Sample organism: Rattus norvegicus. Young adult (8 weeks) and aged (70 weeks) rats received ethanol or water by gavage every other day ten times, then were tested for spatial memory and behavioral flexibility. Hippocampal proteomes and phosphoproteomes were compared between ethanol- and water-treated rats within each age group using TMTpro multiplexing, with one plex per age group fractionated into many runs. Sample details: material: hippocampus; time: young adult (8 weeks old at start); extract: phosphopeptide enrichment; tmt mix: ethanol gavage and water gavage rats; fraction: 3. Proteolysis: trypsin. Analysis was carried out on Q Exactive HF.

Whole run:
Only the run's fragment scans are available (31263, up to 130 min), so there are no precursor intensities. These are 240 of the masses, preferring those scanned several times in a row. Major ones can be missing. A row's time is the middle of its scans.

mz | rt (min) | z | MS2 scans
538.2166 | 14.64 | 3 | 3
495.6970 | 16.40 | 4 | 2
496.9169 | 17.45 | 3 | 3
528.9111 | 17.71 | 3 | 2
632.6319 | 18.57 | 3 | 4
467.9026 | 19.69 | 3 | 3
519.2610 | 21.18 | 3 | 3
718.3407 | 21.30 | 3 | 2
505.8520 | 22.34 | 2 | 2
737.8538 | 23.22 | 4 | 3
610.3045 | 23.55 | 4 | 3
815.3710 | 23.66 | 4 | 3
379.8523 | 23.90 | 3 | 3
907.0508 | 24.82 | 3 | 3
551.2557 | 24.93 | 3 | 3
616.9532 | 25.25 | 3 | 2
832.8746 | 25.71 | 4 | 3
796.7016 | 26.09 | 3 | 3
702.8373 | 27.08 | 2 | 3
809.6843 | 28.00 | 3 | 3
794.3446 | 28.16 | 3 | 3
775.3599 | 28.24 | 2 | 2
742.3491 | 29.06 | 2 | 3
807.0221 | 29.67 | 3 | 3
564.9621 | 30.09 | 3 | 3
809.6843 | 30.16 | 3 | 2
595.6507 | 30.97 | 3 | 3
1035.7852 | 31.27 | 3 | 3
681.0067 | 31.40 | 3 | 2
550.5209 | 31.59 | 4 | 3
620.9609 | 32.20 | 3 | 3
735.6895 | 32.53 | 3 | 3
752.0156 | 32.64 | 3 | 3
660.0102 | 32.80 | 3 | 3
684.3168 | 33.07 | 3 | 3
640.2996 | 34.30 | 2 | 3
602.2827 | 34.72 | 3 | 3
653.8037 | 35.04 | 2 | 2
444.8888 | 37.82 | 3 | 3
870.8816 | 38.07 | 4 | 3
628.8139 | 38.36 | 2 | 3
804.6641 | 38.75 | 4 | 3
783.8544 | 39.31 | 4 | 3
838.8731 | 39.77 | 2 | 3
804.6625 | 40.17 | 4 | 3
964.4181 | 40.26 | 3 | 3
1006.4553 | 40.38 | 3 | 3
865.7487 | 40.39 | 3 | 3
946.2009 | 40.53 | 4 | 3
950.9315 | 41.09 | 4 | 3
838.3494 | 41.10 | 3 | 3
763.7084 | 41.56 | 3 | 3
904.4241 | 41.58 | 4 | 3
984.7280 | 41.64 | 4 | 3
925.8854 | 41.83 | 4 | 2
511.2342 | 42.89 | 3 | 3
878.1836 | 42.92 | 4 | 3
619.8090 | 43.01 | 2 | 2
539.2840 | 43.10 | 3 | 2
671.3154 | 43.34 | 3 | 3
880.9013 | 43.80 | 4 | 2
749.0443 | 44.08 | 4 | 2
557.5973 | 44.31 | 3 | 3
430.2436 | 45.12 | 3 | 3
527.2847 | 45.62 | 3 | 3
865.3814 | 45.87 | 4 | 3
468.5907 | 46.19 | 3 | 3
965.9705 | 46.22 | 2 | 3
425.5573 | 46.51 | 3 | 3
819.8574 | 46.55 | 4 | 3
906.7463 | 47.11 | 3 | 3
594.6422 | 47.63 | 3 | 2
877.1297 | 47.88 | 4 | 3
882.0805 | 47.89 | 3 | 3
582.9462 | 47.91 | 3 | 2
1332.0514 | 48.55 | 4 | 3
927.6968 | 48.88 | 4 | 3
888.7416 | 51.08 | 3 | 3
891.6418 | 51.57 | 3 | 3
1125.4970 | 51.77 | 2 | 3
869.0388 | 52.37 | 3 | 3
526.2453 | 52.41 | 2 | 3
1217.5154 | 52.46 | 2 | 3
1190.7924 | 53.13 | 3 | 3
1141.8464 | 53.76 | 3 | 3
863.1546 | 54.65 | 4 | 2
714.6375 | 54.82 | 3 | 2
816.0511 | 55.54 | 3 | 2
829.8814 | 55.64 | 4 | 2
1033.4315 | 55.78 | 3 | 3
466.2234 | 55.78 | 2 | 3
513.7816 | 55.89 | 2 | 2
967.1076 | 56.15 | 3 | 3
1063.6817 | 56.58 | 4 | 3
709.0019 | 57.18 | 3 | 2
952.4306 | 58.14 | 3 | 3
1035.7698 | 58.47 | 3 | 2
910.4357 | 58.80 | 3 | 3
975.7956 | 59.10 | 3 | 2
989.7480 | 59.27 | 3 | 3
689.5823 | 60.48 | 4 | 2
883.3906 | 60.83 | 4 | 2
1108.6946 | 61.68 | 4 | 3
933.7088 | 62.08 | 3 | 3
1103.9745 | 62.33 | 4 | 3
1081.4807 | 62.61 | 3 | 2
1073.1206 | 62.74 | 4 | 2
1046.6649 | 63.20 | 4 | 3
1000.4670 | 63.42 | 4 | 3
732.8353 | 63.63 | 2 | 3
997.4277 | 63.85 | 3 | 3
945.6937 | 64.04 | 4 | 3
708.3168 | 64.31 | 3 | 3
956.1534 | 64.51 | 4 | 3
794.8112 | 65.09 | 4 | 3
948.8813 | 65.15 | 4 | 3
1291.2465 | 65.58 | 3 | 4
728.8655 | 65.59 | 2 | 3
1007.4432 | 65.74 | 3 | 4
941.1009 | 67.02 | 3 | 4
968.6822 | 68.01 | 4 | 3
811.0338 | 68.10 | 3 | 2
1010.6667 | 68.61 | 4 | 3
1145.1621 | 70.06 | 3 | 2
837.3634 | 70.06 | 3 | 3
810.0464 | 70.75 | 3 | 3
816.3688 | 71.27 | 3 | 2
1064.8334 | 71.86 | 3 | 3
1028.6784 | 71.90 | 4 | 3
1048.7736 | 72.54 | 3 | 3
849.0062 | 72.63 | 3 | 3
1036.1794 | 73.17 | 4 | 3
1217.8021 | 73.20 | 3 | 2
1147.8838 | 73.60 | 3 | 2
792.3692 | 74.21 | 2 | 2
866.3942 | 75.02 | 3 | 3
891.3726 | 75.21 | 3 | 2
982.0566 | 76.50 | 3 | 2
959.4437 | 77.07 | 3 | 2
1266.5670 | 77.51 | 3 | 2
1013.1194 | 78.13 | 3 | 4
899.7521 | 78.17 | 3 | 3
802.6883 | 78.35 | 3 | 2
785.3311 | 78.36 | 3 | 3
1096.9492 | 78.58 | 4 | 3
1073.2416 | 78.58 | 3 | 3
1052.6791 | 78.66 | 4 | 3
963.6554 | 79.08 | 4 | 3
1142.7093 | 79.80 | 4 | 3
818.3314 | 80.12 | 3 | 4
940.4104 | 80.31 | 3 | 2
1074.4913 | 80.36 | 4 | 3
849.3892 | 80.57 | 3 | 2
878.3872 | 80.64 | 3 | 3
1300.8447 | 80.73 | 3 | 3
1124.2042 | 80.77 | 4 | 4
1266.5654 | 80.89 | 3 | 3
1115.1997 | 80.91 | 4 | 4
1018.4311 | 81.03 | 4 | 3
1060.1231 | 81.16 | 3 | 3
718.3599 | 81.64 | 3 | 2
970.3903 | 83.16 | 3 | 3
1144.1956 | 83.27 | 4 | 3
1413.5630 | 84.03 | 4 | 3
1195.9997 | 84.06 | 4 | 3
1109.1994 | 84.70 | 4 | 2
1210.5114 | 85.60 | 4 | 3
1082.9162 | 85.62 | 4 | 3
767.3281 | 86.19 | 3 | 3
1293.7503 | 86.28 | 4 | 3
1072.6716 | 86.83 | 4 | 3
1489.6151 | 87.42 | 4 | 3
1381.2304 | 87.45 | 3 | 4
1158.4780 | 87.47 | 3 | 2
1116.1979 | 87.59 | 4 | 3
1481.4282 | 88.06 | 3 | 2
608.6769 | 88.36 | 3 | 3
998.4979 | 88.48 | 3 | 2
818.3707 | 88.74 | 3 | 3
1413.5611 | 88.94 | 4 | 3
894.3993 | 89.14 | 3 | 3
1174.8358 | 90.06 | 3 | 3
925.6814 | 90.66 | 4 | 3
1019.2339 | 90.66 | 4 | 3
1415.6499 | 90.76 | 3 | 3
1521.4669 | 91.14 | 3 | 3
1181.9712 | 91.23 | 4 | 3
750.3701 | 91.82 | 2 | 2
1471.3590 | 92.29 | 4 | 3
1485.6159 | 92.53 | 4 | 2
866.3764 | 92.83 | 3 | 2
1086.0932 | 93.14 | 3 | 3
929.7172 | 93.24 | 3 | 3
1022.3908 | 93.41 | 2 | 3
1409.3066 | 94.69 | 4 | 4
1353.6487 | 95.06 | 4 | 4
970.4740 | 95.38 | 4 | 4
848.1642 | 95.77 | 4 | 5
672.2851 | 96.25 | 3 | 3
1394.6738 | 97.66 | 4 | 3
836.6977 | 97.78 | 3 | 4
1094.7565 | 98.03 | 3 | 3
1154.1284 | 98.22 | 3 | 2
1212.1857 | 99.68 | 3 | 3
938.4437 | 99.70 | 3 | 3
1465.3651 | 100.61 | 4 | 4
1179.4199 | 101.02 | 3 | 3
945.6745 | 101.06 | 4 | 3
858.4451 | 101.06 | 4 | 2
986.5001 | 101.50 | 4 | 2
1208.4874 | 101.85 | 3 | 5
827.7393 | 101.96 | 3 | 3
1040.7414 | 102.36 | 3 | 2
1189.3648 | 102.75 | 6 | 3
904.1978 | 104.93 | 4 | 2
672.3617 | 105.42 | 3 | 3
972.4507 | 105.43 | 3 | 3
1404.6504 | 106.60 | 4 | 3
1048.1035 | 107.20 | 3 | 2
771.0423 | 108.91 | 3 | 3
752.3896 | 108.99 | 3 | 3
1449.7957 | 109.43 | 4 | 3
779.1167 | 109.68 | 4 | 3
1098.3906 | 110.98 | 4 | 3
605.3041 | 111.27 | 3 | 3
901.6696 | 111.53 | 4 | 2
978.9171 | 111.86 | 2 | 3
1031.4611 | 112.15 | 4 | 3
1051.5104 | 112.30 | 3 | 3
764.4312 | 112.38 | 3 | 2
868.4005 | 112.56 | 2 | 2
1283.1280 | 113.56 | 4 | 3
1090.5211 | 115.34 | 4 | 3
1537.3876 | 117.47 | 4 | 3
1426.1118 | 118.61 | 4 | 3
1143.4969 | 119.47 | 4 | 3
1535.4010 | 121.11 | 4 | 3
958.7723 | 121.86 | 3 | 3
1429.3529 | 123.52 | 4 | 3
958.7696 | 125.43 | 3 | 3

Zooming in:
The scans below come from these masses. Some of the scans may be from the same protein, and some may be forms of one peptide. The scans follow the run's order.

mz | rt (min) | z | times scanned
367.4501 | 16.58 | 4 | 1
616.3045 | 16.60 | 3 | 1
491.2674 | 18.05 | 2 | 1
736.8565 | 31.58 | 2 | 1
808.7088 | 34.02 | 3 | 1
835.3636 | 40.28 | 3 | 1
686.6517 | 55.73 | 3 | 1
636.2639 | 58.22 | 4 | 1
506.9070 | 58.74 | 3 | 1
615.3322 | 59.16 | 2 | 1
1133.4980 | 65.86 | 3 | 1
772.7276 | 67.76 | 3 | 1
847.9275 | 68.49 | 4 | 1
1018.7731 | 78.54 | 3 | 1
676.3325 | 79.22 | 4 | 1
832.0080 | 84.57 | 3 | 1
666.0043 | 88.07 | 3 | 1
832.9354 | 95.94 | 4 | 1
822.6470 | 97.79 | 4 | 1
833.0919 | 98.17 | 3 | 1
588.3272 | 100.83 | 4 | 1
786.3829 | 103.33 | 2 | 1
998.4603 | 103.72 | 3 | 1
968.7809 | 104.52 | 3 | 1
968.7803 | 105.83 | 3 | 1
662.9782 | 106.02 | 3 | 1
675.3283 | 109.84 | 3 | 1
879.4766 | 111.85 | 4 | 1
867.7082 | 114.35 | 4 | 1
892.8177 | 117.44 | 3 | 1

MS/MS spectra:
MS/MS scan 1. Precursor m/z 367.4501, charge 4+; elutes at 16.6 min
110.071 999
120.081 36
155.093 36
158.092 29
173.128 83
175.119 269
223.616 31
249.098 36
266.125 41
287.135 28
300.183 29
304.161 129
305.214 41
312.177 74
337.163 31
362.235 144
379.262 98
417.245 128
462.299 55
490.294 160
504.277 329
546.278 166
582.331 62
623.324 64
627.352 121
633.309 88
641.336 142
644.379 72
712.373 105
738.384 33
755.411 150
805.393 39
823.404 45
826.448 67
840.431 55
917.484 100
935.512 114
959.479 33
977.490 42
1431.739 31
Interpretation: [TMTpro]-GQHQAHSLER, 0.99
Protein: Myelin proteolipid protein (Plp1, P60203)
Labelled peaks:
- y1, 175.12
- y2, 304.16
- y3, 417.25
- y4, 504.28
- y5, 641.34
- y6, 712.37
- y7, 840.43
- y8, 977.49
- b1, 362.24
- b2, 490.29
- b3, 627.35
- b4, 755.41
- b5, 826.45
- y1-17, 158.09
- y2-17, 287.14
- y5-18, 623.32
- y7-17, 823.40
- y8-18, 959.48
- b4-17, 738.38
- a2, 462.30
- int. QH, 266.13
- int. HQA, 337.16
- H immonium, 110.07
- whole tag, 305.21

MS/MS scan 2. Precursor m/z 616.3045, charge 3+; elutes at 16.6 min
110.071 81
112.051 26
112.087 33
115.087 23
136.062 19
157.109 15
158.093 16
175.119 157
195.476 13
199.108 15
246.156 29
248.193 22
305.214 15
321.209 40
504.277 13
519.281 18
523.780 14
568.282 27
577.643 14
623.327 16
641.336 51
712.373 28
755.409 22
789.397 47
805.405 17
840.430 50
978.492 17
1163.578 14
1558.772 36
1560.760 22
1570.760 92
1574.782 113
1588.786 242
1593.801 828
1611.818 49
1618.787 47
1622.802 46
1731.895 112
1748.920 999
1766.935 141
Relative to scan 1, the neutral mass is about 380.12 Da heavier. Recurring here: that scan's y1, y4, y5, y6 and y7.
Interpretation: [TMTpro]-GS[Phospho]RGQHQAHSLER, 0.90
Protein: Myelin proteolipid protein (Plp1, P60203)
Labelled peaks:
- y1, 175.12
- y4, 504.28
- y5, 641.34
- y6, 712.37
- y7, 840.43
- y1-18, 157.11
- y1-17, 158.09
- y5-18, 623.33
- b7-98^2+, 519.28
- H immonium, 110.07
- R-17 immonium, 112.09
- whole tag, 305.21

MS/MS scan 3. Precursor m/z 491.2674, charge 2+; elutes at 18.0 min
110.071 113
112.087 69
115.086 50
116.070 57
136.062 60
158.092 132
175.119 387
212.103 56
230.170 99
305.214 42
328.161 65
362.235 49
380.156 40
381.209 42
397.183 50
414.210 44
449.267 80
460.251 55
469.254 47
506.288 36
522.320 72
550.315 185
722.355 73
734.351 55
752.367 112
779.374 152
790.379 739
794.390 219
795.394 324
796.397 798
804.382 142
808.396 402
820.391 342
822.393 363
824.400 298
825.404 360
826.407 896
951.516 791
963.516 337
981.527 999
Interpretation: [TMTpro]-GSTSS[Dehydrated]TR, 0.25; alternatively [TMTpro]-GSTS[Dehydrated]STR, 0.05; alternatively [TMTpro]-GSTSST[Dehydrated]R, 0.05
Protein: Tyrosine-protein phosphatase non-receptor type substrate 1 (Sirpa, Q499T3), if the peptide is right
Labelled peaks (best match):
- y1, 175.12
- b1, 362.24
- b2, 449.27
- b3, 550.32
- y1-17, 158.09
- y3-17, 328.16
- y4-18, 414.21
- a3, 522.32
- precursor, 981.53
- R-17 immonium, 112.09
- whole tag, 305.21

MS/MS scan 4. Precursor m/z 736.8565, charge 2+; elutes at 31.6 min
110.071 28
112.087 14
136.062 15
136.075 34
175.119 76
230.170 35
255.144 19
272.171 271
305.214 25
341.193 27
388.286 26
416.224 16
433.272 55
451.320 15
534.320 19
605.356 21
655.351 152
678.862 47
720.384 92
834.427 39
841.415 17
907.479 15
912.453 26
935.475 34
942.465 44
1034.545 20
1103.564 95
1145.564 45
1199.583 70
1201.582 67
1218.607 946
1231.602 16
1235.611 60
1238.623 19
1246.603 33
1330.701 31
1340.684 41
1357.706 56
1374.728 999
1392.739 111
Interpretation: [TMTpro]-QTADNTVS[Phospho]PR, 0.99
Protein: Ring finger protein 216 (Rnf216, A0ABK0L925)
Labelled peaks:
- y1, 175.12
- y2, 272.17
- b1, 433.27
- b2, 534.32
- b3, 605.36
- b4, 720.38
- b5, 834.43
- b6, 935.48
- b7, 1034.55
- y2-17, 255.14
- y3-98, 341.19
- y6-98, 655.35
- y8-98, 841.42
- y9-98, 942.47
- b8-98, 1103.56
- a6, 907.48
- R-17 immonium, 112.09
- whole tag, 305.21

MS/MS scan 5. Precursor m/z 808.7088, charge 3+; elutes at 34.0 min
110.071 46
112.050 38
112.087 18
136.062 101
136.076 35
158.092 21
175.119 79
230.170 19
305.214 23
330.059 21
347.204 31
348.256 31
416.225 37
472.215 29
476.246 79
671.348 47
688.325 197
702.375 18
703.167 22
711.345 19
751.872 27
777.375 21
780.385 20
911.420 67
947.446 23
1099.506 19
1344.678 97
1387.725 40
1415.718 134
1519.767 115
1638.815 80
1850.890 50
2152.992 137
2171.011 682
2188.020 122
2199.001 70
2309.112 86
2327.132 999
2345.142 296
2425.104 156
Interpretation: [TMTpro]-EERPGAAGGGASAPGS[Phospho]PDETAR, 0.90
Protein: Protocadherin-8 (Pcdh8, D3ZE55)
Labelled peaks:
- y1, 175.12
- y3, 347.20
- y4, 476.25
- y6, 688.33
- b12, 1344.68
- b13, 1415.72
- y1-17, 158.09
- y9-98, 911.42
- b3-17, 702.38
- b16-98, 1638.82
- b18-98, 1850.89
- a13, 1387.73
- R-17 immonium, 112.09
- whole tag, 305.21

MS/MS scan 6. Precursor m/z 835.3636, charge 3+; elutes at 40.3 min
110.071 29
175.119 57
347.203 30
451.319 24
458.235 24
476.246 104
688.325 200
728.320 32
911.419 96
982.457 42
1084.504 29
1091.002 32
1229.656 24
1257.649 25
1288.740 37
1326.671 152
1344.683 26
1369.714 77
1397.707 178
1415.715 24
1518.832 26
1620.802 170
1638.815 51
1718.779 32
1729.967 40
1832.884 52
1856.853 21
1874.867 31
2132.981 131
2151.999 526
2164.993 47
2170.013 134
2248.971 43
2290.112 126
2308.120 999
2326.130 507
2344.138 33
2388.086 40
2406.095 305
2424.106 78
Against scan 5, the neutral mass is about 79.96 Da heavier. Recurring here: scan 5's y1, y3, y4 and y6.
Interpretation: [TMTpro]-EERPGAAGGGAS[Phospho]APGS[Phospho]PDETAR, 0.90
Protein: Protocadherin-8 (Pcdh8, D3ZE55)
Labelled peaks:
- y1, 175.12
- y3, 347.20
- y4, 476.25
- y6, 688.33
- b11, 1257.65
- y4-18, 458.24
- y9-98, 911.42
- y10-98, 982.46
- b12-98, 1326.67
- b13-98, 1397.71
- b16-98, 1718.78
- a11, 1229.66

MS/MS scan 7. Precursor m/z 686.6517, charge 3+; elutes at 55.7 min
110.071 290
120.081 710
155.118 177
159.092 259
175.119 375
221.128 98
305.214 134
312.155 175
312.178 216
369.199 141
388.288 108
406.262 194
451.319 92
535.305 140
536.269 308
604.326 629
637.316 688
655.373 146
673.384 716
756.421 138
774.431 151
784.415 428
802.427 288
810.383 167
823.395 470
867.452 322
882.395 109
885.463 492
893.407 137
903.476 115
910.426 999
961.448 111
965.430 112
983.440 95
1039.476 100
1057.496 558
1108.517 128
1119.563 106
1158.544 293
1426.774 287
Interpretation: [TMTpro]-TES[Phospho]PTTFSWTSHHR, 0.98
Protein: Junctophilin (Jph3, D3ZWH2)
Labelled peaks:
- y1, 175.12
- y2, 312.18
- y4, 536.27
- y5, 637.32
- y6, 823.40
- y7, 910.43
- y8, 1057.50
- y9, 1158.54
- b1, 406.26
- b2, 535.31
- y7-17, 893.41
- y8-18, 1039.48
- b3-98, 604.33
- b5-98, 802.43
- b5-18, 882.40
- b6-98, 903.48
- b6-18, 983.44
- H immonium, 110.07
- F immonium, 120.08
- W immonium, 159.09
- whole tag, 305.21

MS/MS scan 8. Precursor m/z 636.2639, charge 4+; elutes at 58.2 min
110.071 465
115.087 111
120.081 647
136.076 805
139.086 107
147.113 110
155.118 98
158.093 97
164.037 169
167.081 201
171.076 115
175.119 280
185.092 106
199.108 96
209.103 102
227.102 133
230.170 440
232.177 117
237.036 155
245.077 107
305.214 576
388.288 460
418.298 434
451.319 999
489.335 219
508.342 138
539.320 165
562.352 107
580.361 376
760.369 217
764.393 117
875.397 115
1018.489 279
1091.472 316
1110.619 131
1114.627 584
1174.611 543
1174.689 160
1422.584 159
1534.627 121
Interpretation: [TMTpro]-IAC[Carbamidomethyl]DEEFS[Phospho]DSEDEGEGGRR, 0.85
Protein: histone deacetylase (Hdac2, B1WBY8)
Labelled peaks:
- y1, 175.12
- y7, 760.37
- y8, 875.40
- y10, 1091.47
- b1, 418.30
- b2, 489.34
- b4, 764.39
- y1-17, 158.09
- y13-98, 1422.58
- F immonium, 120.08
- whole tag, 305.21

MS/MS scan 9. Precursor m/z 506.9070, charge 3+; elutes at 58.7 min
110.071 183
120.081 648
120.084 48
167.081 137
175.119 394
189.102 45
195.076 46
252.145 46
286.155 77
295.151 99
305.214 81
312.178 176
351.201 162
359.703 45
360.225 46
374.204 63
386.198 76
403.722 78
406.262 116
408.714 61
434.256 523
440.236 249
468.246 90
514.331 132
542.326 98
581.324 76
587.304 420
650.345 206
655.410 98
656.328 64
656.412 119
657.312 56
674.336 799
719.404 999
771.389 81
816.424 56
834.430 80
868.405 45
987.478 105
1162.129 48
Interpretation: [TMTpro]-EFS[Phospho]PSFQHR, 0.99
Protein: Junctophilin (Jph3, D3ZWH2)
Labelled peaks:
- y1, 175.12
- y2, 312.18
- y3, 440.24
- y4, 587.30
- y5, 674.34
- y6, 771.39
- y6^2+, 386.20
- b1, 434.26
- b2, 581.32
- y2-17, 295.15
- y5-18, 656.33
- y5-17, 657.31
- y8-98, 987.48
- b3-98, 650.35
- b5-98, 834.43
- a1, 406.26
- H immonium, 110.07
- F immonium, 120.08
- whole tag, 305.21

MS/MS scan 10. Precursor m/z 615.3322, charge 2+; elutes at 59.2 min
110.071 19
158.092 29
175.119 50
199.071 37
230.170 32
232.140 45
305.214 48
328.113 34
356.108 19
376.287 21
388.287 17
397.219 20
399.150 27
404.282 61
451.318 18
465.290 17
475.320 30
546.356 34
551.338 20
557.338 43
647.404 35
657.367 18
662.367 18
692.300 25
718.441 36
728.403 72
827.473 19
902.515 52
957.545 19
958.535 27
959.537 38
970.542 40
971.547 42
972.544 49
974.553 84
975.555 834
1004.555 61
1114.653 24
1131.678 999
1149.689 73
Interpretation: [TMTpro]-VAATALS[Phospho]GR, 0.90
Protein: 5-hydroxytryptamine receptor 2C (Htr2c, P08909)
Labelled peaks:
- y1, 175.12
- y2, 232.14
- b1, 404.28
- b2, 475.32
- b3, 546.36
- b4, 647.40
- b5, 718.44
- y1-17, 158.09
- y7-98, 657.37
- y8-98, 728.40
- a1, 376.29
- whole tag, 305.21

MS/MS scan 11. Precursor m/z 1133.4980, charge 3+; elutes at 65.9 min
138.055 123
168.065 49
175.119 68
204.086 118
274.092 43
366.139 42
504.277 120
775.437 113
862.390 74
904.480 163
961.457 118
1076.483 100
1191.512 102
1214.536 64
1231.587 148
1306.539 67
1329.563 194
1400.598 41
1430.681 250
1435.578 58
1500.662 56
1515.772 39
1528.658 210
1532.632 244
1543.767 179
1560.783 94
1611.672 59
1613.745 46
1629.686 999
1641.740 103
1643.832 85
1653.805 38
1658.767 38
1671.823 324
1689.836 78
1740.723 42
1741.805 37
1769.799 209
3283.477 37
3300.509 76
Interpretation: [TMTpro]-TSRGS[Phospho]EPDDAQLQPPEDDDVNEDTVER, 0.60; alternatively [TMTpro]-TS[Phospho]RGSEPDDAQLQPPEDDDVNEDTVER, 0.30; alternatively [TMTpro]-T[Phospho]SRGSEPDDAQLQPPEDDDVNEDTVER, 0.10
Protein: RELT-like protein 2 (Rell2, Q5FVJ4)
Labelled peaks (best match):
- y1, 175.12
- y4, 504.28
- y7, 862.39
- y8, 961.46
- y9, 1076.48
- y10, 1191.51
- y11, 1306.54
- y12, 1435.58
- y13, 1532.63
- y14, 1629.69
- b8, 1214.54
- b9, 1329.56
- b10, 1400.60
- b11, 1528.66
- b12, 1641.74
- b13, 1769.80
- y14-18, 1611.67
- y15-17, 1740.72
- b5-98, 775.44
- b6-98, 904.48
- b9-98, 1231.59
- b11-98, 1430.68
- b12-98, 1543.77
- b13-98, 1671.82
- a11, 1500.66
- a12, 1613.75
- a13, 1741.81

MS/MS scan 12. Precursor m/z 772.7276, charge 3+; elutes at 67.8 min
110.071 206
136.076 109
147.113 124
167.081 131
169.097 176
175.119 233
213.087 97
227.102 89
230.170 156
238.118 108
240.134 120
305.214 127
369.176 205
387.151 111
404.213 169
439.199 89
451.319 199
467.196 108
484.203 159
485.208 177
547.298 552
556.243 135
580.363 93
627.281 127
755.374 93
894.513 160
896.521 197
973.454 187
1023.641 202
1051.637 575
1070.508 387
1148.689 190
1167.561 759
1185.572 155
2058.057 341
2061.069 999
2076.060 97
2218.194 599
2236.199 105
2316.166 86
Interpretation: [TMTpro]-GK[TMTpro]QEPPPMES[Phospho]PFQR, 0.90
Protein: Transient receptor potential cation channel subfamily V member 2 (Trpv2, Q9WUD2)
Labelled peaks:
- y1, 175.12
- y4, 547.30
- b4, 1051.64
- b5, 1148.69
- y8-98, 973.45
- y9-98, 1070.51
- y10-98, 1167.56
- a4, 1023.64
- precursor, 2316.17
- whole tag, 305.21

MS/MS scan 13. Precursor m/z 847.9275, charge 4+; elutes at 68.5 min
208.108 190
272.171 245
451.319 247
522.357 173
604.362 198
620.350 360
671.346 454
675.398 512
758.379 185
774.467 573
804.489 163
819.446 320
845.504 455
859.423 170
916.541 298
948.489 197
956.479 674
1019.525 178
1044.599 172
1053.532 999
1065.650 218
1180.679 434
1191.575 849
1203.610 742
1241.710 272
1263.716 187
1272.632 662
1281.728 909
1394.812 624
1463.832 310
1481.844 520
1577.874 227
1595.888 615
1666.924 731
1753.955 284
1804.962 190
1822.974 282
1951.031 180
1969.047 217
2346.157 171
Interpretation: [TMTpro]-K[TMTpro]QAEDTISNASSQLSS[Phospho]PPTSPQSSPR, 0.70; alternatively [TMTpro]-K[TMTpro]QAEDTISNASSQLS[Phospho]SPPTSPQSSPR, 0.25
Protein: Rap guanine nucleotide exchange factor 2 (Rapgef2, F1M386)
Labelled peaks (best match):
- y2, 272.17
- y6, 671.35
- y7, 758.38
- y8, 859.42
- y9, 956.48
- y10, 1053.53
- b4, 1065.65
- b5, 1180.68
- b6, 1281.73
- b7, 1394.81
- b8, 1481.84
- b9, 1595.89
- b10, 1666.92
- b11, 1753.96
- b13, 1969.05
- b6-18, 1263.72
- b8-18, 1463.83
- b9-18, 1577.87
- b12-18, 1822.97
- b13-18, 1951.03

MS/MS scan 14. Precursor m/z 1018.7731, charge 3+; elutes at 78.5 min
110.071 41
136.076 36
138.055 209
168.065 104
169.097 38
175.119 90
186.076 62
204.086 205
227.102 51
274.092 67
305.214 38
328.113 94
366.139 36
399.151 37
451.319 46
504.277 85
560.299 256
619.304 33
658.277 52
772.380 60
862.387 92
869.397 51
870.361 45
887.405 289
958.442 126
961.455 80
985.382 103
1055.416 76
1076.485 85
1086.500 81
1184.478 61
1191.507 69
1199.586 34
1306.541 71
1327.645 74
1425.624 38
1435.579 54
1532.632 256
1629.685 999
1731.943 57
Interpretation: [TMTpro]-GS[Phospho]EPDDAQLQPPEDDDVNEDTVER, 0.99
Protein: RELT-like protein 2 (Rell2, Q5FVJ4)
Labelled peaks:
- y1, 175.12
- y4, 504.28
- y5, 619.30
- y7, 862.39
- y8, 961.46
- y9, 1076.49
- y10, 1191.51
- y11, 1306.54
- y12, 1435.58
- y13, 1532.63
- y14, 1629.69
- b3, 658.28
- b5, 870.36
- b6, 985.38
- b8, 1184.48
- b10, 1425.62
- b3-98, 560.30
- b5-98, 772.38
- b6-98, 887.41
- b7-98, 958.44
- b8-98, 1086.50
- b9-98, 1199.59
- b10-98, 1327.65
- int. EP, 227.10
- int. PDD, 328.11
- int. PDDA, 399.15
- whole tag, 305.21

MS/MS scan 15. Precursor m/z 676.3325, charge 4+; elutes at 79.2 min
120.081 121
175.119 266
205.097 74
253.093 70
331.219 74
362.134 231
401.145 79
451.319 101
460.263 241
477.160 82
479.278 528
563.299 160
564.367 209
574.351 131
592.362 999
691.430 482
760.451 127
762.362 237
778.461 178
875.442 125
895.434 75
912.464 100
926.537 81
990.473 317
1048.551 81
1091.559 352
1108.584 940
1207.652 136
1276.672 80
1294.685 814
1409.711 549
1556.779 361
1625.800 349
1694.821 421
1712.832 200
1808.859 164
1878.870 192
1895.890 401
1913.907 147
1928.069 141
Interpretation: [TMTpro]-SSIVSNSS[Phospho]FDSVPVSLHDERR, 0.70; alternatively [TMTpro]-SSIVSNS[Phospho]SFDSVPVSLHDERR, 0.25
Protein: Rap guanine nucleotide exchange factor 2 (Rapgef2, F1M386)
Labelled peaks (best match):
- y1, 175.12
- y2, 331.22
- y3, 460.26
- y7, 912.46
- y9, 1108.58
- y10, 1207.65
- y11, 1294.69
- y12, 1409.71
- y13, 1556.78
- b2, 479.28
- b3, 592.36
- b4, 691.43
- b5, 778.46
- y7-17, 895.43
- y9-17, 1091.56
- y11-18, 1276.67
- y14-98, 1625.80
- y15-98, 1712.83
- y17-98, 1913.91
- b3-18, 574.35
- b5-18, 760.45
- b8-98, 1048.55
- a3, 564.37
- int. HD, 253.09
- F immonium, 120.08

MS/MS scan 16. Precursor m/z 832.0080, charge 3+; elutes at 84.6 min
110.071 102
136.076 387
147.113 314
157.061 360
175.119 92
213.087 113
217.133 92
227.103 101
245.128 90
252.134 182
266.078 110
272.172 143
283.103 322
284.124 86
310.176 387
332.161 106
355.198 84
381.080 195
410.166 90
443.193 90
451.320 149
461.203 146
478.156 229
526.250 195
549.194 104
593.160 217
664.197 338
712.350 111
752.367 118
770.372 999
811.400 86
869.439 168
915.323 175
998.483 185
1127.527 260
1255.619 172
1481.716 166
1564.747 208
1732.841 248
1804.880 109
Interpretation: none found

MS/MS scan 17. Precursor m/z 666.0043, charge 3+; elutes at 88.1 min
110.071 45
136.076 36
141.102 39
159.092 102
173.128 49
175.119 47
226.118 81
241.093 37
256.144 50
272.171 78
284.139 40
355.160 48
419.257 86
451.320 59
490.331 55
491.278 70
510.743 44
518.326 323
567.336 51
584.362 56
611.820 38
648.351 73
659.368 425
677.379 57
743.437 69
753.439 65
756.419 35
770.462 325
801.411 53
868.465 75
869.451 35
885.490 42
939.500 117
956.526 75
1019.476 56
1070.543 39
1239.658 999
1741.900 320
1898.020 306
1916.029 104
Interpretation: [TMTpro]-GLS[Phospho]DPWADSVGVRPR, 0.99
Protein: Thyrotropin-releasing hormone-degrading ectoenzyme (Trhde, Q10836)
Labelled peaks:
- y1, 175.12
- y2, 272.17
- y5, 584.36
- y7, 770.46
- y8, 885.49
- y9, 956.53
- y11, 1239.66
- y5-17, 567.34
- y7-17, 753.44
- y8-17, 868.47
- y9-17, 939.50
- y11-17^2+, 611.82
- b4-98, 659.37
- b5-98, 756.42
- int. PW-28, 256.14
- int. PW, 284.14
- W immonium, 159.09

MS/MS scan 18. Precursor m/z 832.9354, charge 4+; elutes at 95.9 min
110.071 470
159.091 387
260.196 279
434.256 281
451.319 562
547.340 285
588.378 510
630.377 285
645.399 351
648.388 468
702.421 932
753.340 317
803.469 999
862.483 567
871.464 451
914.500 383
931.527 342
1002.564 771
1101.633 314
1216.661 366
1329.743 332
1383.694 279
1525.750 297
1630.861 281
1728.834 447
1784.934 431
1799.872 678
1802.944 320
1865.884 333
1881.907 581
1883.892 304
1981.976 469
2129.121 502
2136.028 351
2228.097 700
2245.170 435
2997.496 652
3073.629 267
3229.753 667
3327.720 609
Interpretation: [TMTpro]-WRSLGS[Phospho]LSQGSANATVLDVAQTGGHK[TMTpro], 0.40; alternatively [TMTpro]-WRSLGSLS[Phospho]QGSANATVLDVAQTGGHK[TMTpro], 0.30; alternatively [TMTpro]-WRS[Phospho]LGSLSQGSANATVLDVAQTGGHK[TMTpro], 0.15; alternatively [TMTpro]-WRSLGSLSQGS[Phospho]ANATVLDVAQTGGHK[TMTpro], 0.10
Protein: Rap guanine nucleotide exchange factor 2 (Rapgef2, F1M386)
Labelled peaks (best match):
- y1, 451.32
- y2, 588.38
- y3, 645.40
- y4, 702.42
- y5, 803.47
- y6, 931.53
- y7, 1002.56
- y8, 1101.63
- y9, 1216.66
- y10, 1329.74
- b13, 1728.83
- b14, 1799.87
- b18, 2228.10
- y6-17, 914.50
- b11-18, 1525.75
- b13-98, 1630.86
- b15-98, 1802.94
- b15-17, 1883.89
- b16-18, 1981.98
- H immonium, 110.07
- W immonium, 159.09

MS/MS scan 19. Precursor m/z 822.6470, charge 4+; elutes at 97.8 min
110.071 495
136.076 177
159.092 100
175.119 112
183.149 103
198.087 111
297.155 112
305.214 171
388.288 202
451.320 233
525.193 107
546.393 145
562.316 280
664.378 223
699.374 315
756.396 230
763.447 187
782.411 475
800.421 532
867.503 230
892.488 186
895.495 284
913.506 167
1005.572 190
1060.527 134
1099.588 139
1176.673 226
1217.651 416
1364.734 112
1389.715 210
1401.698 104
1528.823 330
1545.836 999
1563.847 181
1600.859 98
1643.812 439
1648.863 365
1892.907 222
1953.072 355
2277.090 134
Interpretation: [TMTpro]-EQHTIWPT[Phospho]PHQEN[Deamidated]SPDLEVYNVIR, 0.60; alternatively [TMTpro]-EQHTIWPT[Phospho]PHQ[Deamidated]ENSPDLEVYNVIR, 0.30
Protein: Layilin (Layn, A0ABK0L4T7)
Labelled peaks (best match):
- y1, 175.12
- y5, 664.38
- y6, 763.45
- y7, 892.49
- y8, 1005.57
- y10, 1217.65
- b2, 562.32
- b3, 699.37
- b4, 800.42
- b5, 913.51
- b6, 1099.59
- y12-18, 1401.70
- y16-18, 1892.91
- y19-98, 2277.09
- b4-18, 782.41
- b5-18, 895.50
- H immonium, 110.07
- Y immonium, 136.08
- W immonium, 159.09
- whole tag, 305.21

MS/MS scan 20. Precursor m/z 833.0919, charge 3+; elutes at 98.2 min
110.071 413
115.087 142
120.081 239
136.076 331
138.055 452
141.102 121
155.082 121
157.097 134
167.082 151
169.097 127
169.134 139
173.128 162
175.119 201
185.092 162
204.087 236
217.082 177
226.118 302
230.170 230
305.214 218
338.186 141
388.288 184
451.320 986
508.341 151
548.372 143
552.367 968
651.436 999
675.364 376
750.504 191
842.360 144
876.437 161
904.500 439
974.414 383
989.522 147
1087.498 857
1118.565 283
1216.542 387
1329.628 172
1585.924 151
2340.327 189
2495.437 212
Interpretation: [TMTpro]-SDS[Phospho]VSNLELSEDSVVTK[TMTpro], 0.75; alternatively [TMTpro]-S[Phospho]DSVSNLELSEDSVVTK[TMTpro], 0.25
Protein: Endoplasmic reticulum junction formation protein lunapark (Lnpk, A6HMC2)
Labelled peaks (best match):
- y1, 451.32
- y2, 552.37
- y3, 651.44
- y4, 750.50
- b6, 974.41
- b7, 1087.50
- b8, 1216.54
- b9, 1329.63
- b4-98, 675.36
- b5-18, 842.36
- b6-98, 876.44
- b7-98, 989.52
- b8-98, 1118.57
- int. SE, 217.08
- whole tag, 305.21

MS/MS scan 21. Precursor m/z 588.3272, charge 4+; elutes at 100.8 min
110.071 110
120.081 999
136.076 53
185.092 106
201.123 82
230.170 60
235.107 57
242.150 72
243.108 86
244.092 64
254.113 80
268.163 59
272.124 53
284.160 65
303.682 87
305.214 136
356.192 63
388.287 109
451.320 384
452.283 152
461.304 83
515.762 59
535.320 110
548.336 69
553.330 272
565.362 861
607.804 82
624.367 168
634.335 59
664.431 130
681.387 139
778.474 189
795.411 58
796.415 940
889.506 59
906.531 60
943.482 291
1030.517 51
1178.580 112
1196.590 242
Interpretation: [TMTpro]-FTAGDFSTTVIQNVNK[TMTpro], 0.99
Protein: V-type proton ATPase subunit D (Atp6v1d, A0A8I6A161)
Labelled peaks:
- y1, 451.32
- y2, 565.36
- y3, 664.43
- y4, 778.47
- y5, 906.53
- b1, 452.28
- b2, 553.33
- b3, 624.37
- b4, 681.39
- b5, 796.42
- b6, 943.48
- b7, 1030.52
- y2-17, 548.34
- y5-17, 889.51
- b2-18, 535.32
- int. TV, 201.12
- int. FS, 235.11
- int. IQ, 242.15
- int. QN, 243.11
- int. AGD, 244.09
- int. IQN, 356.19
- F immonium, 120.08
- whole tag, 305.21

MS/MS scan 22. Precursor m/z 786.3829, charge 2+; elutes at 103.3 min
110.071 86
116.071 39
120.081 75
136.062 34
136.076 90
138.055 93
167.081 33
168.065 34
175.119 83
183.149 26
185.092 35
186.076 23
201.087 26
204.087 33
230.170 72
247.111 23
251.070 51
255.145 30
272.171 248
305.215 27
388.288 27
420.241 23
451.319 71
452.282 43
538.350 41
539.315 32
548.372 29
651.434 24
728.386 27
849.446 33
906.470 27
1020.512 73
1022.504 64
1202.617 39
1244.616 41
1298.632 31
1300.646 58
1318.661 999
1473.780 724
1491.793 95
Interpretation: [TMTpro]-FSFYGNLS[Phospho]PR, 0.99
Protein: Signal-induced proliferation-associated 1-like protein 2 (Sipa1l2, Q5JCS6)
Labelled peaks:
- y1, 175.12
- y2, 272.17
- b1, 452.28
- b2, 539.32
- b4, 849.45
- b5, 906.47
- b6, 1020.51
- y2-17, 255.15
- y9-98, 1022.50
- b8-98, 1202.62
- F immonium, 120.08
- Y immonium, 136.08
- whole tag, 305.22

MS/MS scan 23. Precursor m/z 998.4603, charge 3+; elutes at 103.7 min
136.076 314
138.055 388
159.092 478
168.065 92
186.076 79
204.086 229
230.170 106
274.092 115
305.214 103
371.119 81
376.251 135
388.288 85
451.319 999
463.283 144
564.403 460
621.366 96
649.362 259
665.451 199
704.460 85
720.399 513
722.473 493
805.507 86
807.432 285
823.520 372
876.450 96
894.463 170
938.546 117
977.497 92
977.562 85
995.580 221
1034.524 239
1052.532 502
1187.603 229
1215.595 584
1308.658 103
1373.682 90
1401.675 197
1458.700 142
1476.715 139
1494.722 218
Interpretation: [TMTpro]-ASWASSTGYWGEDS[Phospho]EGDTGTIK[TMTpro], 0.99
Protein: Rap guanine nucleotide exchange factor 2 (Rapgef2, F1M386)
Labelled peaks:
- y1, 451.32
- y2, 564.40
- y3, 665.45
- y4, 722.47
- y5, 823.52
- y6, 938.55
- b1, 376.25
- b2, 463.28
- b3, 649.36
- b4, 720.40
- b5, 807.43
- b6, 894.46
- b8, 1052.53
- b9, 1215.60
- b10, 1401.68
- b11, 1458.70
- y4-18, 704.46
- y5-18, 805.51
- y7-18, 977.56
- y10-98, 1308.66
- y12-98, 1494.72
- b6-18, 876.45
- b7-18, 977.50
- b8-18, 1034.52
- a3, 621.37
- a9, 1187.60
- a10, 1373.68
- Y immonium, 136.08
- W immonium, 159.09
- whole tag, 305.21

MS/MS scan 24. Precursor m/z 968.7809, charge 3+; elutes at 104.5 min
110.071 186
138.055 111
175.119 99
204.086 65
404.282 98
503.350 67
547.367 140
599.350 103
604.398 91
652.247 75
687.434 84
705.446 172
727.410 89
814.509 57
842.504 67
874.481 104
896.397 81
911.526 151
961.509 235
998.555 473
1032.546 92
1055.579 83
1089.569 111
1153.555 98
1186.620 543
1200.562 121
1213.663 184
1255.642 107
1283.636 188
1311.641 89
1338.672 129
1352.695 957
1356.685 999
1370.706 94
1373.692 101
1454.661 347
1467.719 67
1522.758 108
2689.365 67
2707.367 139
Interpretation: [TMTpro]-VVTTHS[Phospho]SGWDPS[Phospho]PGASFQVPEVR, 0.75; alternatively [TMTpro]-VVTTHSS[Phospho]GWDPS[Phospho]PGASFQVPEVR, 0.25
Protein: MAP6 domain containing 1 (Map6d1, A0ABK0L8G5)
Labelled peaks (best match):
- y1, 175.12
- y5, 599.35
- y6, 727.41
- y7, 874.48
- y8, 961.51
- y9, 1032.55
- y10, 1089.57
- y11, 1186.62
- b1, 404.28
- b2, 503.35
- b3, 604.40
- b4, 705.45
- b5, 842.50
- b8, 1153.56
- b10, 1454.66
- y12-98, 1255.64
- y13-98, 1352.70
- y14-98, 1467.72
- y16-17^2+, 896.40
- b4-18, 687.43
- b6-98, 911.53
- b7-98, 998.56
- b8-98, 1055.58
- b10-98, 1356.69
- a5, 814.51
- H immonium, 110.07

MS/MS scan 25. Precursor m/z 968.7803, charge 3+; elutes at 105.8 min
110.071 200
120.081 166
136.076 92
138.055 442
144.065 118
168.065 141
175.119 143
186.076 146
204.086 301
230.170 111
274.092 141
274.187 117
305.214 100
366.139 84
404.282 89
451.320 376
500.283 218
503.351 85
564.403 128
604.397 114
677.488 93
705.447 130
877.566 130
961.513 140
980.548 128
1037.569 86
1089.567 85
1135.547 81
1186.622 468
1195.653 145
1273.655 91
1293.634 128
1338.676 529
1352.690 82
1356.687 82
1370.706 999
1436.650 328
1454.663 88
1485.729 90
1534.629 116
Interpretation: [TMTpro]-VVTTHS[Phospho]S[Phospho]GWDPSPGASFQVPEVR, 0.90; alternatively [TMTpro]-VVTT[Phospho]HS[Phospho]SGWDPSPGASFQVPEVR, 0.05
Protein: MAP6 domain containing 1 (Map6d1, A0ABK0L8G5)
Labelled peaks (best match):
- y1, 175.12
- y2, 274.19
- y4, 500.28
- y8, 961.51
- y10, 1089.57
- y11, 1186.62
- y12, 1273.66
- y13, 1370.71
- y14, 1485.73
- b1, 404.28
- b2, 503.35
- b3, 604.40
- b4, 705.45
- b10, 1534.63
- y13-18, 1352.69
- b8-98, 1135.55
- b10-98, 1436.65
- H immonium, 110.07
- F immonium, 120.08
- whole tag, 305.21

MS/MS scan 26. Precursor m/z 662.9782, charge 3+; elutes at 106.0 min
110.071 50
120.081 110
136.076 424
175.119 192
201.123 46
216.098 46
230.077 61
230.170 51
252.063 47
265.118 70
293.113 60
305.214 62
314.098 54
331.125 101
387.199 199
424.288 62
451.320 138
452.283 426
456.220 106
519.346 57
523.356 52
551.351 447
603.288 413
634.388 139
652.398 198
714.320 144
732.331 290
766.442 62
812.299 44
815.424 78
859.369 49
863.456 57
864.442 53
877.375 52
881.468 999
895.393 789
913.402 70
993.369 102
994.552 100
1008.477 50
Interpretation: [TMTpro]-FVTNDIYEFS[Phospho]PDR, 0.99
Protein: Layilin (Layn, A0ABK0L4T7)
Labelled peaks:
- y1, 175.12
- y3, 387.20
- y7, 993.37
- b1, 452.28
- b2, 551.35
- b3, 652.40
- b4, 766.44
- b5, 881.47
- b6, 994.55
- y4-98, 456.22
- y5-98, 603.29
- y6-98, 732.33
- y6-18, 812.30
- y7-98, 895.39
- y8-98, 1008.48
- b3-18, 634.39
- b5-18, 863.46
- b5-17, 864.44
- a1, 424.29
- a2, 523.36
- int. VT, 201.12
- int. TN, 216.10
- int. ND, 230.08
- int. YE-28, 265.12
- int. YE, 293.11
- int. TND, 331.13
- F immonium, 120.08
- Y immonium, 136.08
- whole tag, 305.21

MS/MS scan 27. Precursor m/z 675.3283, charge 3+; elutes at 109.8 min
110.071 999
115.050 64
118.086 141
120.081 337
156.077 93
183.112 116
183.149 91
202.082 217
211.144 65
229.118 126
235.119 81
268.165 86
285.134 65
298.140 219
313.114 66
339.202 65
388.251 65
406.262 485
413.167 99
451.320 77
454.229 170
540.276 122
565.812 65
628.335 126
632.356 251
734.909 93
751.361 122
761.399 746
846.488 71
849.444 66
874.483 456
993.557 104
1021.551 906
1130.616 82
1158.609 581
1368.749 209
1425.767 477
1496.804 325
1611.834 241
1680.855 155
Interpretation: [TMTpro]-TPEELFHPLGADS[Phospho]QV, 0.99
Protein: Solute carrier family 2, facilitated glucose transporter member 1 (Slc2a1, P11167)
Labelled peaks:
- y1, 118.09
- b1, 406.26
- b3, 632.36
- b4, 761.40
- b5, 874.48
- b6, 1021.55
- b7, 1158.61
- b8^2+, 628.34
- b9, 1368.75
- b10, 1425.77
- b11, 1496.80
- b12, 1611.83
- y2-17, 229.12
- b13-98, 1680.86
- a5, 846.49
- a6, 993.56
- a7, 1130.62
- int. PL-28, 183.15
- int. PL, 211.14
- int. HP, 235.12
- int. PLG, 268.17
- int. FH, 285.13
- int. PLGA, 339.20
- int. PLGAD, 454.23
- H immonium, 110.07
- F immonium, 120.08

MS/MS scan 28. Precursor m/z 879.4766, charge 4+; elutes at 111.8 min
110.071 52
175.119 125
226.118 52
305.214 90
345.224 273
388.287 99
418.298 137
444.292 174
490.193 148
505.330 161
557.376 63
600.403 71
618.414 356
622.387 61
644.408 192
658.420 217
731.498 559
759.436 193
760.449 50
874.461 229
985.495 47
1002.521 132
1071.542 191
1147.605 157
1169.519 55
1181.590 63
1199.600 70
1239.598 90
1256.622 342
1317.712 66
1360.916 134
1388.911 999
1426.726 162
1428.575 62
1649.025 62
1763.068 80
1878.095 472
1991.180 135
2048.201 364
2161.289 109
Interpretation: [TMTpro]-ISILPQK[TMTpro]PYNDIGIGQS[Phospho]QDDSIVGLR, 0.99
Protein: Rap guanine nucleotide exchange factor 2 (Rapgef2, F1M386)
Labelled peaks:
- y1, 175.12
- y3, 345.22
- y4, 444.29
- y5, 557.38
- y6, 644.41
- y7, 759.44
- y8, 874.46
- y9, 1002.52
- y10, 1169.52
- b1, 418.30
- b2, 505.33
- b3, 618.41
- b4, 731.50
- b7, 1388.91
- b9, 1649.03
- b10, 1763.07
- b11, 1878.10
- b12, 1991.18
- b13, 2048.20
- b14, 2161.29
- y9-17, 985.50
- y10-98, 1071.54
- y11-98, 1199.60
- y12-98, 1256.62
- y14-98, 1426.73
- b3-18, 600.40
- a7, 1360.92
- int. PQ, 226.12
- int. PYND, 490.19
- int. PQK[TMTpro], 658.42
- whole tag, 305.21

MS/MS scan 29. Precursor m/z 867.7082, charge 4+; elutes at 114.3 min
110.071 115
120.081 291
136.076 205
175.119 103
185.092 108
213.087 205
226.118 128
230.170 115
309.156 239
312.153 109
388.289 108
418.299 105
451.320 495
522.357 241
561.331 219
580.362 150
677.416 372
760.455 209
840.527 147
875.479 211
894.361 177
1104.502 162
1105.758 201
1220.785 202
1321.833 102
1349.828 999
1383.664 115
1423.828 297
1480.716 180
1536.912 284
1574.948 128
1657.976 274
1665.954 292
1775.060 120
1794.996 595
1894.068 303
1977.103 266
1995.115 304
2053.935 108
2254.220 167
Interpretation: [TMTpro]-ITELDK[TMTpro]DLEEVTMQLQDT[Phospho]PEK[TMTpro], 0.99
Protein: Gamma-aminobutyric acid type B receptor subunit 2 (Gabbr2, O88871)
Labelled peaks:
- y1, 451.32
- y2, 580.36
- y3, 677.42
- b1, 418.30
- b7, 1423.83
- b8, 1536.91
- b9, 1665.95
- b10, 1795.00
- b11, 1894.07
- b12, 1995.12
- b14, 2254.22
- y4-98, 760.46
- y5-98, 875.48
- b12-18, 1977.10

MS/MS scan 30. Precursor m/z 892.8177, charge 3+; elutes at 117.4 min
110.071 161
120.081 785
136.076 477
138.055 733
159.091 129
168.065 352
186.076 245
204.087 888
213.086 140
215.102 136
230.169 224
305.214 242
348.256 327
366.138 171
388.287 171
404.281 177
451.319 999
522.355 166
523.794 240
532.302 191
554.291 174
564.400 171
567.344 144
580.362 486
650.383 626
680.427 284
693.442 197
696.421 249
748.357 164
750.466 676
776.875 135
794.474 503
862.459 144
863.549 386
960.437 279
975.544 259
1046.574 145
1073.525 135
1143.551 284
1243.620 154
Interpretation: [TMTpro]-YS[Phospho]IPDLAVDVEQVIGLEK[TMTpro], 0.99
Protein: Rap guanine nucleotide exchange factor 2 (Rapgef2, F1M386)
Labelled peaks:
- y1, 451.32
- y2, 580.36
- y3, 693.44
- y4, 750.47
- y5, 863.55
- b3, 748.36
- b5, 960.44
- b6, 1073.53
- b8, 1243.62
- b3-98, 650.38
- b5-98, 862.46
- b6-98, 975.54
- b7-98, 1046.57
- int. PD, 213.09
- int. VD, 215.10
- Y immonium, 136.08
- whole tag, 305.21

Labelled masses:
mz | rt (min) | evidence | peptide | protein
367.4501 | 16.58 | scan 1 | [TMTpro]-GQHQAHSLER | Plp1
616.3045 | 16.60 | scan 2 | [TMTpro]-GS[Phospho]RGQHQAHSLER | Plp1
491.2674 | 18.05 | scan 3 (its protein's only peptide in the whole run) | [TMTpro]-GSTSS[Dehydrated]TR (only a guess) | Sirpa, if the peptide is right (rests on one peptide)
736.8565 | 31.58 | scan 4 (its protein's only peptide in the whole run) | [TMTpro]-QTADNTVS[Phospho]PR | Rnf216 (rests on one peptide)
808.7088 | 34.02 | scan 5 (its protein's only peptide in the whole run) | [TMTpro]-EERPGAAGGGASAPGS[Phospho]PDETAR | Pcdh8 (rests on one peptide)
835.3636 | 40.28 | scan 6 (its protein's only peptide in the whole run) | [TMTpro]-EERPGAAGGGAS[Phospho]APGS[Phospho]PDETAR | Pcdh8 (rests on one peptide)
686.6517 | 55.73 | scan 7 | [TMTpro]-TES[Phospho]PTTFSWTSHHR | Jph3
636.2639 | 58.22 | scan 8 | [TMTpro]-IAC[Carbamidomethyl]DEEFS[Phospho]DSEDEGEGGRR | Hdac2
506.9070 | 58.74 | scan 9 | [TMTpro]-EFS[Phospho]PSFQHR | Jph3
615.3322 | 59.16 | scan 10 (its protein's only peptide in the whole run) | [TMTpro]-VAATALS[Phospho]GR | Htr2c (rests on one peptide)
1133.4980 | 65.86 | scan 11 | [TMTpro]-TSRGS[Phospho]EPDDAQLQPPEDDDVNEDTVER (site uncertain) | Rell2
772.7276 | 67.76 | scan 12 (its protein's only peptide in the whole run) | [TMTpro]-GK[TMTpro]QEPPPMES[Phospho]PFQR | Trpv2 (rests on one peptide)
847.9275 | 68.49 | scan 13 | [TMTpro]-K[TMTpro]QAEDTISNASSQLSS[Phospho]PPTSPQSSPR (site uncertain) | Rapgef2
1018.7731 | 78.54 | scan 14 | [TMTpro]-GS[Phospho]EPDDAQLQPPEDDDVNEDTVER | Rell2
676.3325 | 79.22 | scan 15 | [TMTpro]-SSIVSNSS[Phospho]FDSVPVSLHDERR (site uncertain) | Rapgef2
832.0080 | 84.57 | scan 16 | unknown | -
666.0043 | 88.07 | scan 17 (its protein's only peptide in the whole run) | [TMTpro]-GLS[Phospho]DPWADSVGVRPR | Trhde (rests on one peptide)
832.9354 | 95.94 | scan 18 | [TMTpro]-WRSLGS[Phospho]LSQGSANATVLDVAQTGGHK[TMTpro] (site uncertain) | Rapgef2
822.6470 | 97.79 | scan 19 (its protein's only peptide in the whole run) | [TMTpro]-EQHTIWPT[Phospho]PHQEN[Deamidated]SPDLEVYNVIR (uncertain) | Layn (rests on one peptide)
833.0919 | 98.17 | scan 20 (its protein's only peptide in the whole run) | [TMTpro]-SDS[Phospho]VSNLELSEDSVVTK[TMTpro] (site uncertain) | Lnpk (rests on one peptide)
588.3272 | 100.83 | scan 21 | [TMTpro]-FTAGDFSTTVIQNVNK[TMTpro] | Atp6v1d
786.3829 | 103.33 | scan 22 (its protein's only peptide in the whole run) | [TMTpro]-FSFYGNLS[Phospho]PR | Sipa1l2 (rests on one peptide)
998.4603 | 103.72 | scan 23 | [TMTpro]-ASWASSTGYWGEDS[Phospho]EGDTGTIK[TMTpro] | Rapgef2
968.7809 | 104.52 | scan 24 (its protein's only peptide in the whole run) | [TMTpro]-VVTTHS[Phospho]SGWDPS[Phospho]PGASFQVPEVR (site uncertain) | Map6d1 (rests on one peptide)
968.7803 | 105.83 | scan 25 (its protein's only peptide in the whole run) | [TMTpro]-VVTTHS[Phospho]S[Phospho]GWDPSPGASFQVPEVR (site uncertain) | Map6d1 (rests on one peptide)
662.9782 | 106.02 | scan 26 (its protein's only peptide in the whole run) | [TMTpro]-FVTNDIYEFS[Phospho]PDR | Layn (rests on one peptide)
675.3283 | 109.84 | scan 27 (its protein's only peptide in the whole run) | [TMTpro]-TPEELFHPLGADS[Phospho]QV | Slc2a1 (rests on one peptide)
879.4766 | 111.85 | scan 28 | [TMTpro]-ISILPQK[TMTpro]PYNDIGIGQS[Phospho]QDDSIVGLR | Rapgef2
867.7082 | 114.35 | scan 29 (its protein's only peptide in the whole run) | [TMTpro]-ITELDK[TMTpro]DLEEVTMQLQDT[Phospho]PEK[TMTpro] | Gabbr2 (rests on one peptide)
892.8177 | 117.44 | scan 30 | [TMTpro]-YS[Phospho]IPDLAVDVEQVIGLEK[TMTpro] | Rapgef2

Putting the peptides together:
- Scans 1 and 2: 2 peptides of Myelin proteolipid protein (Plp1, P60203). These scans cover residues 125-137 of its 277 residues.
- Scans 7 and 9: 2 peptides of Junctophilin (Jph3, D3ZWH2). These scans cover residues 418-426 and 576-589 of its 749 residues.
- Scans 11 and 14: 2 peptides of RELT-like protein 2 (Rell2, Q5FVJ4). These scans cover residues 48-74 of its 302 residues.
- Scans 13, 15, 18, 23, 28 and 30: 6 peptides of Rap guanine nucleotide exchange factor 2 (Rapgef2, F1M386). These scans cover residues 500-517, 542-567, 928-953, 1100-1125, 1151-1171 and 1323-1344 of its 1496 residues.
- Scans 19 and 26: 2 peptides of Layilin (Layn, A0ABK0L4T7). These scans cover residues 270-293 and 350-362 of its 378 residues.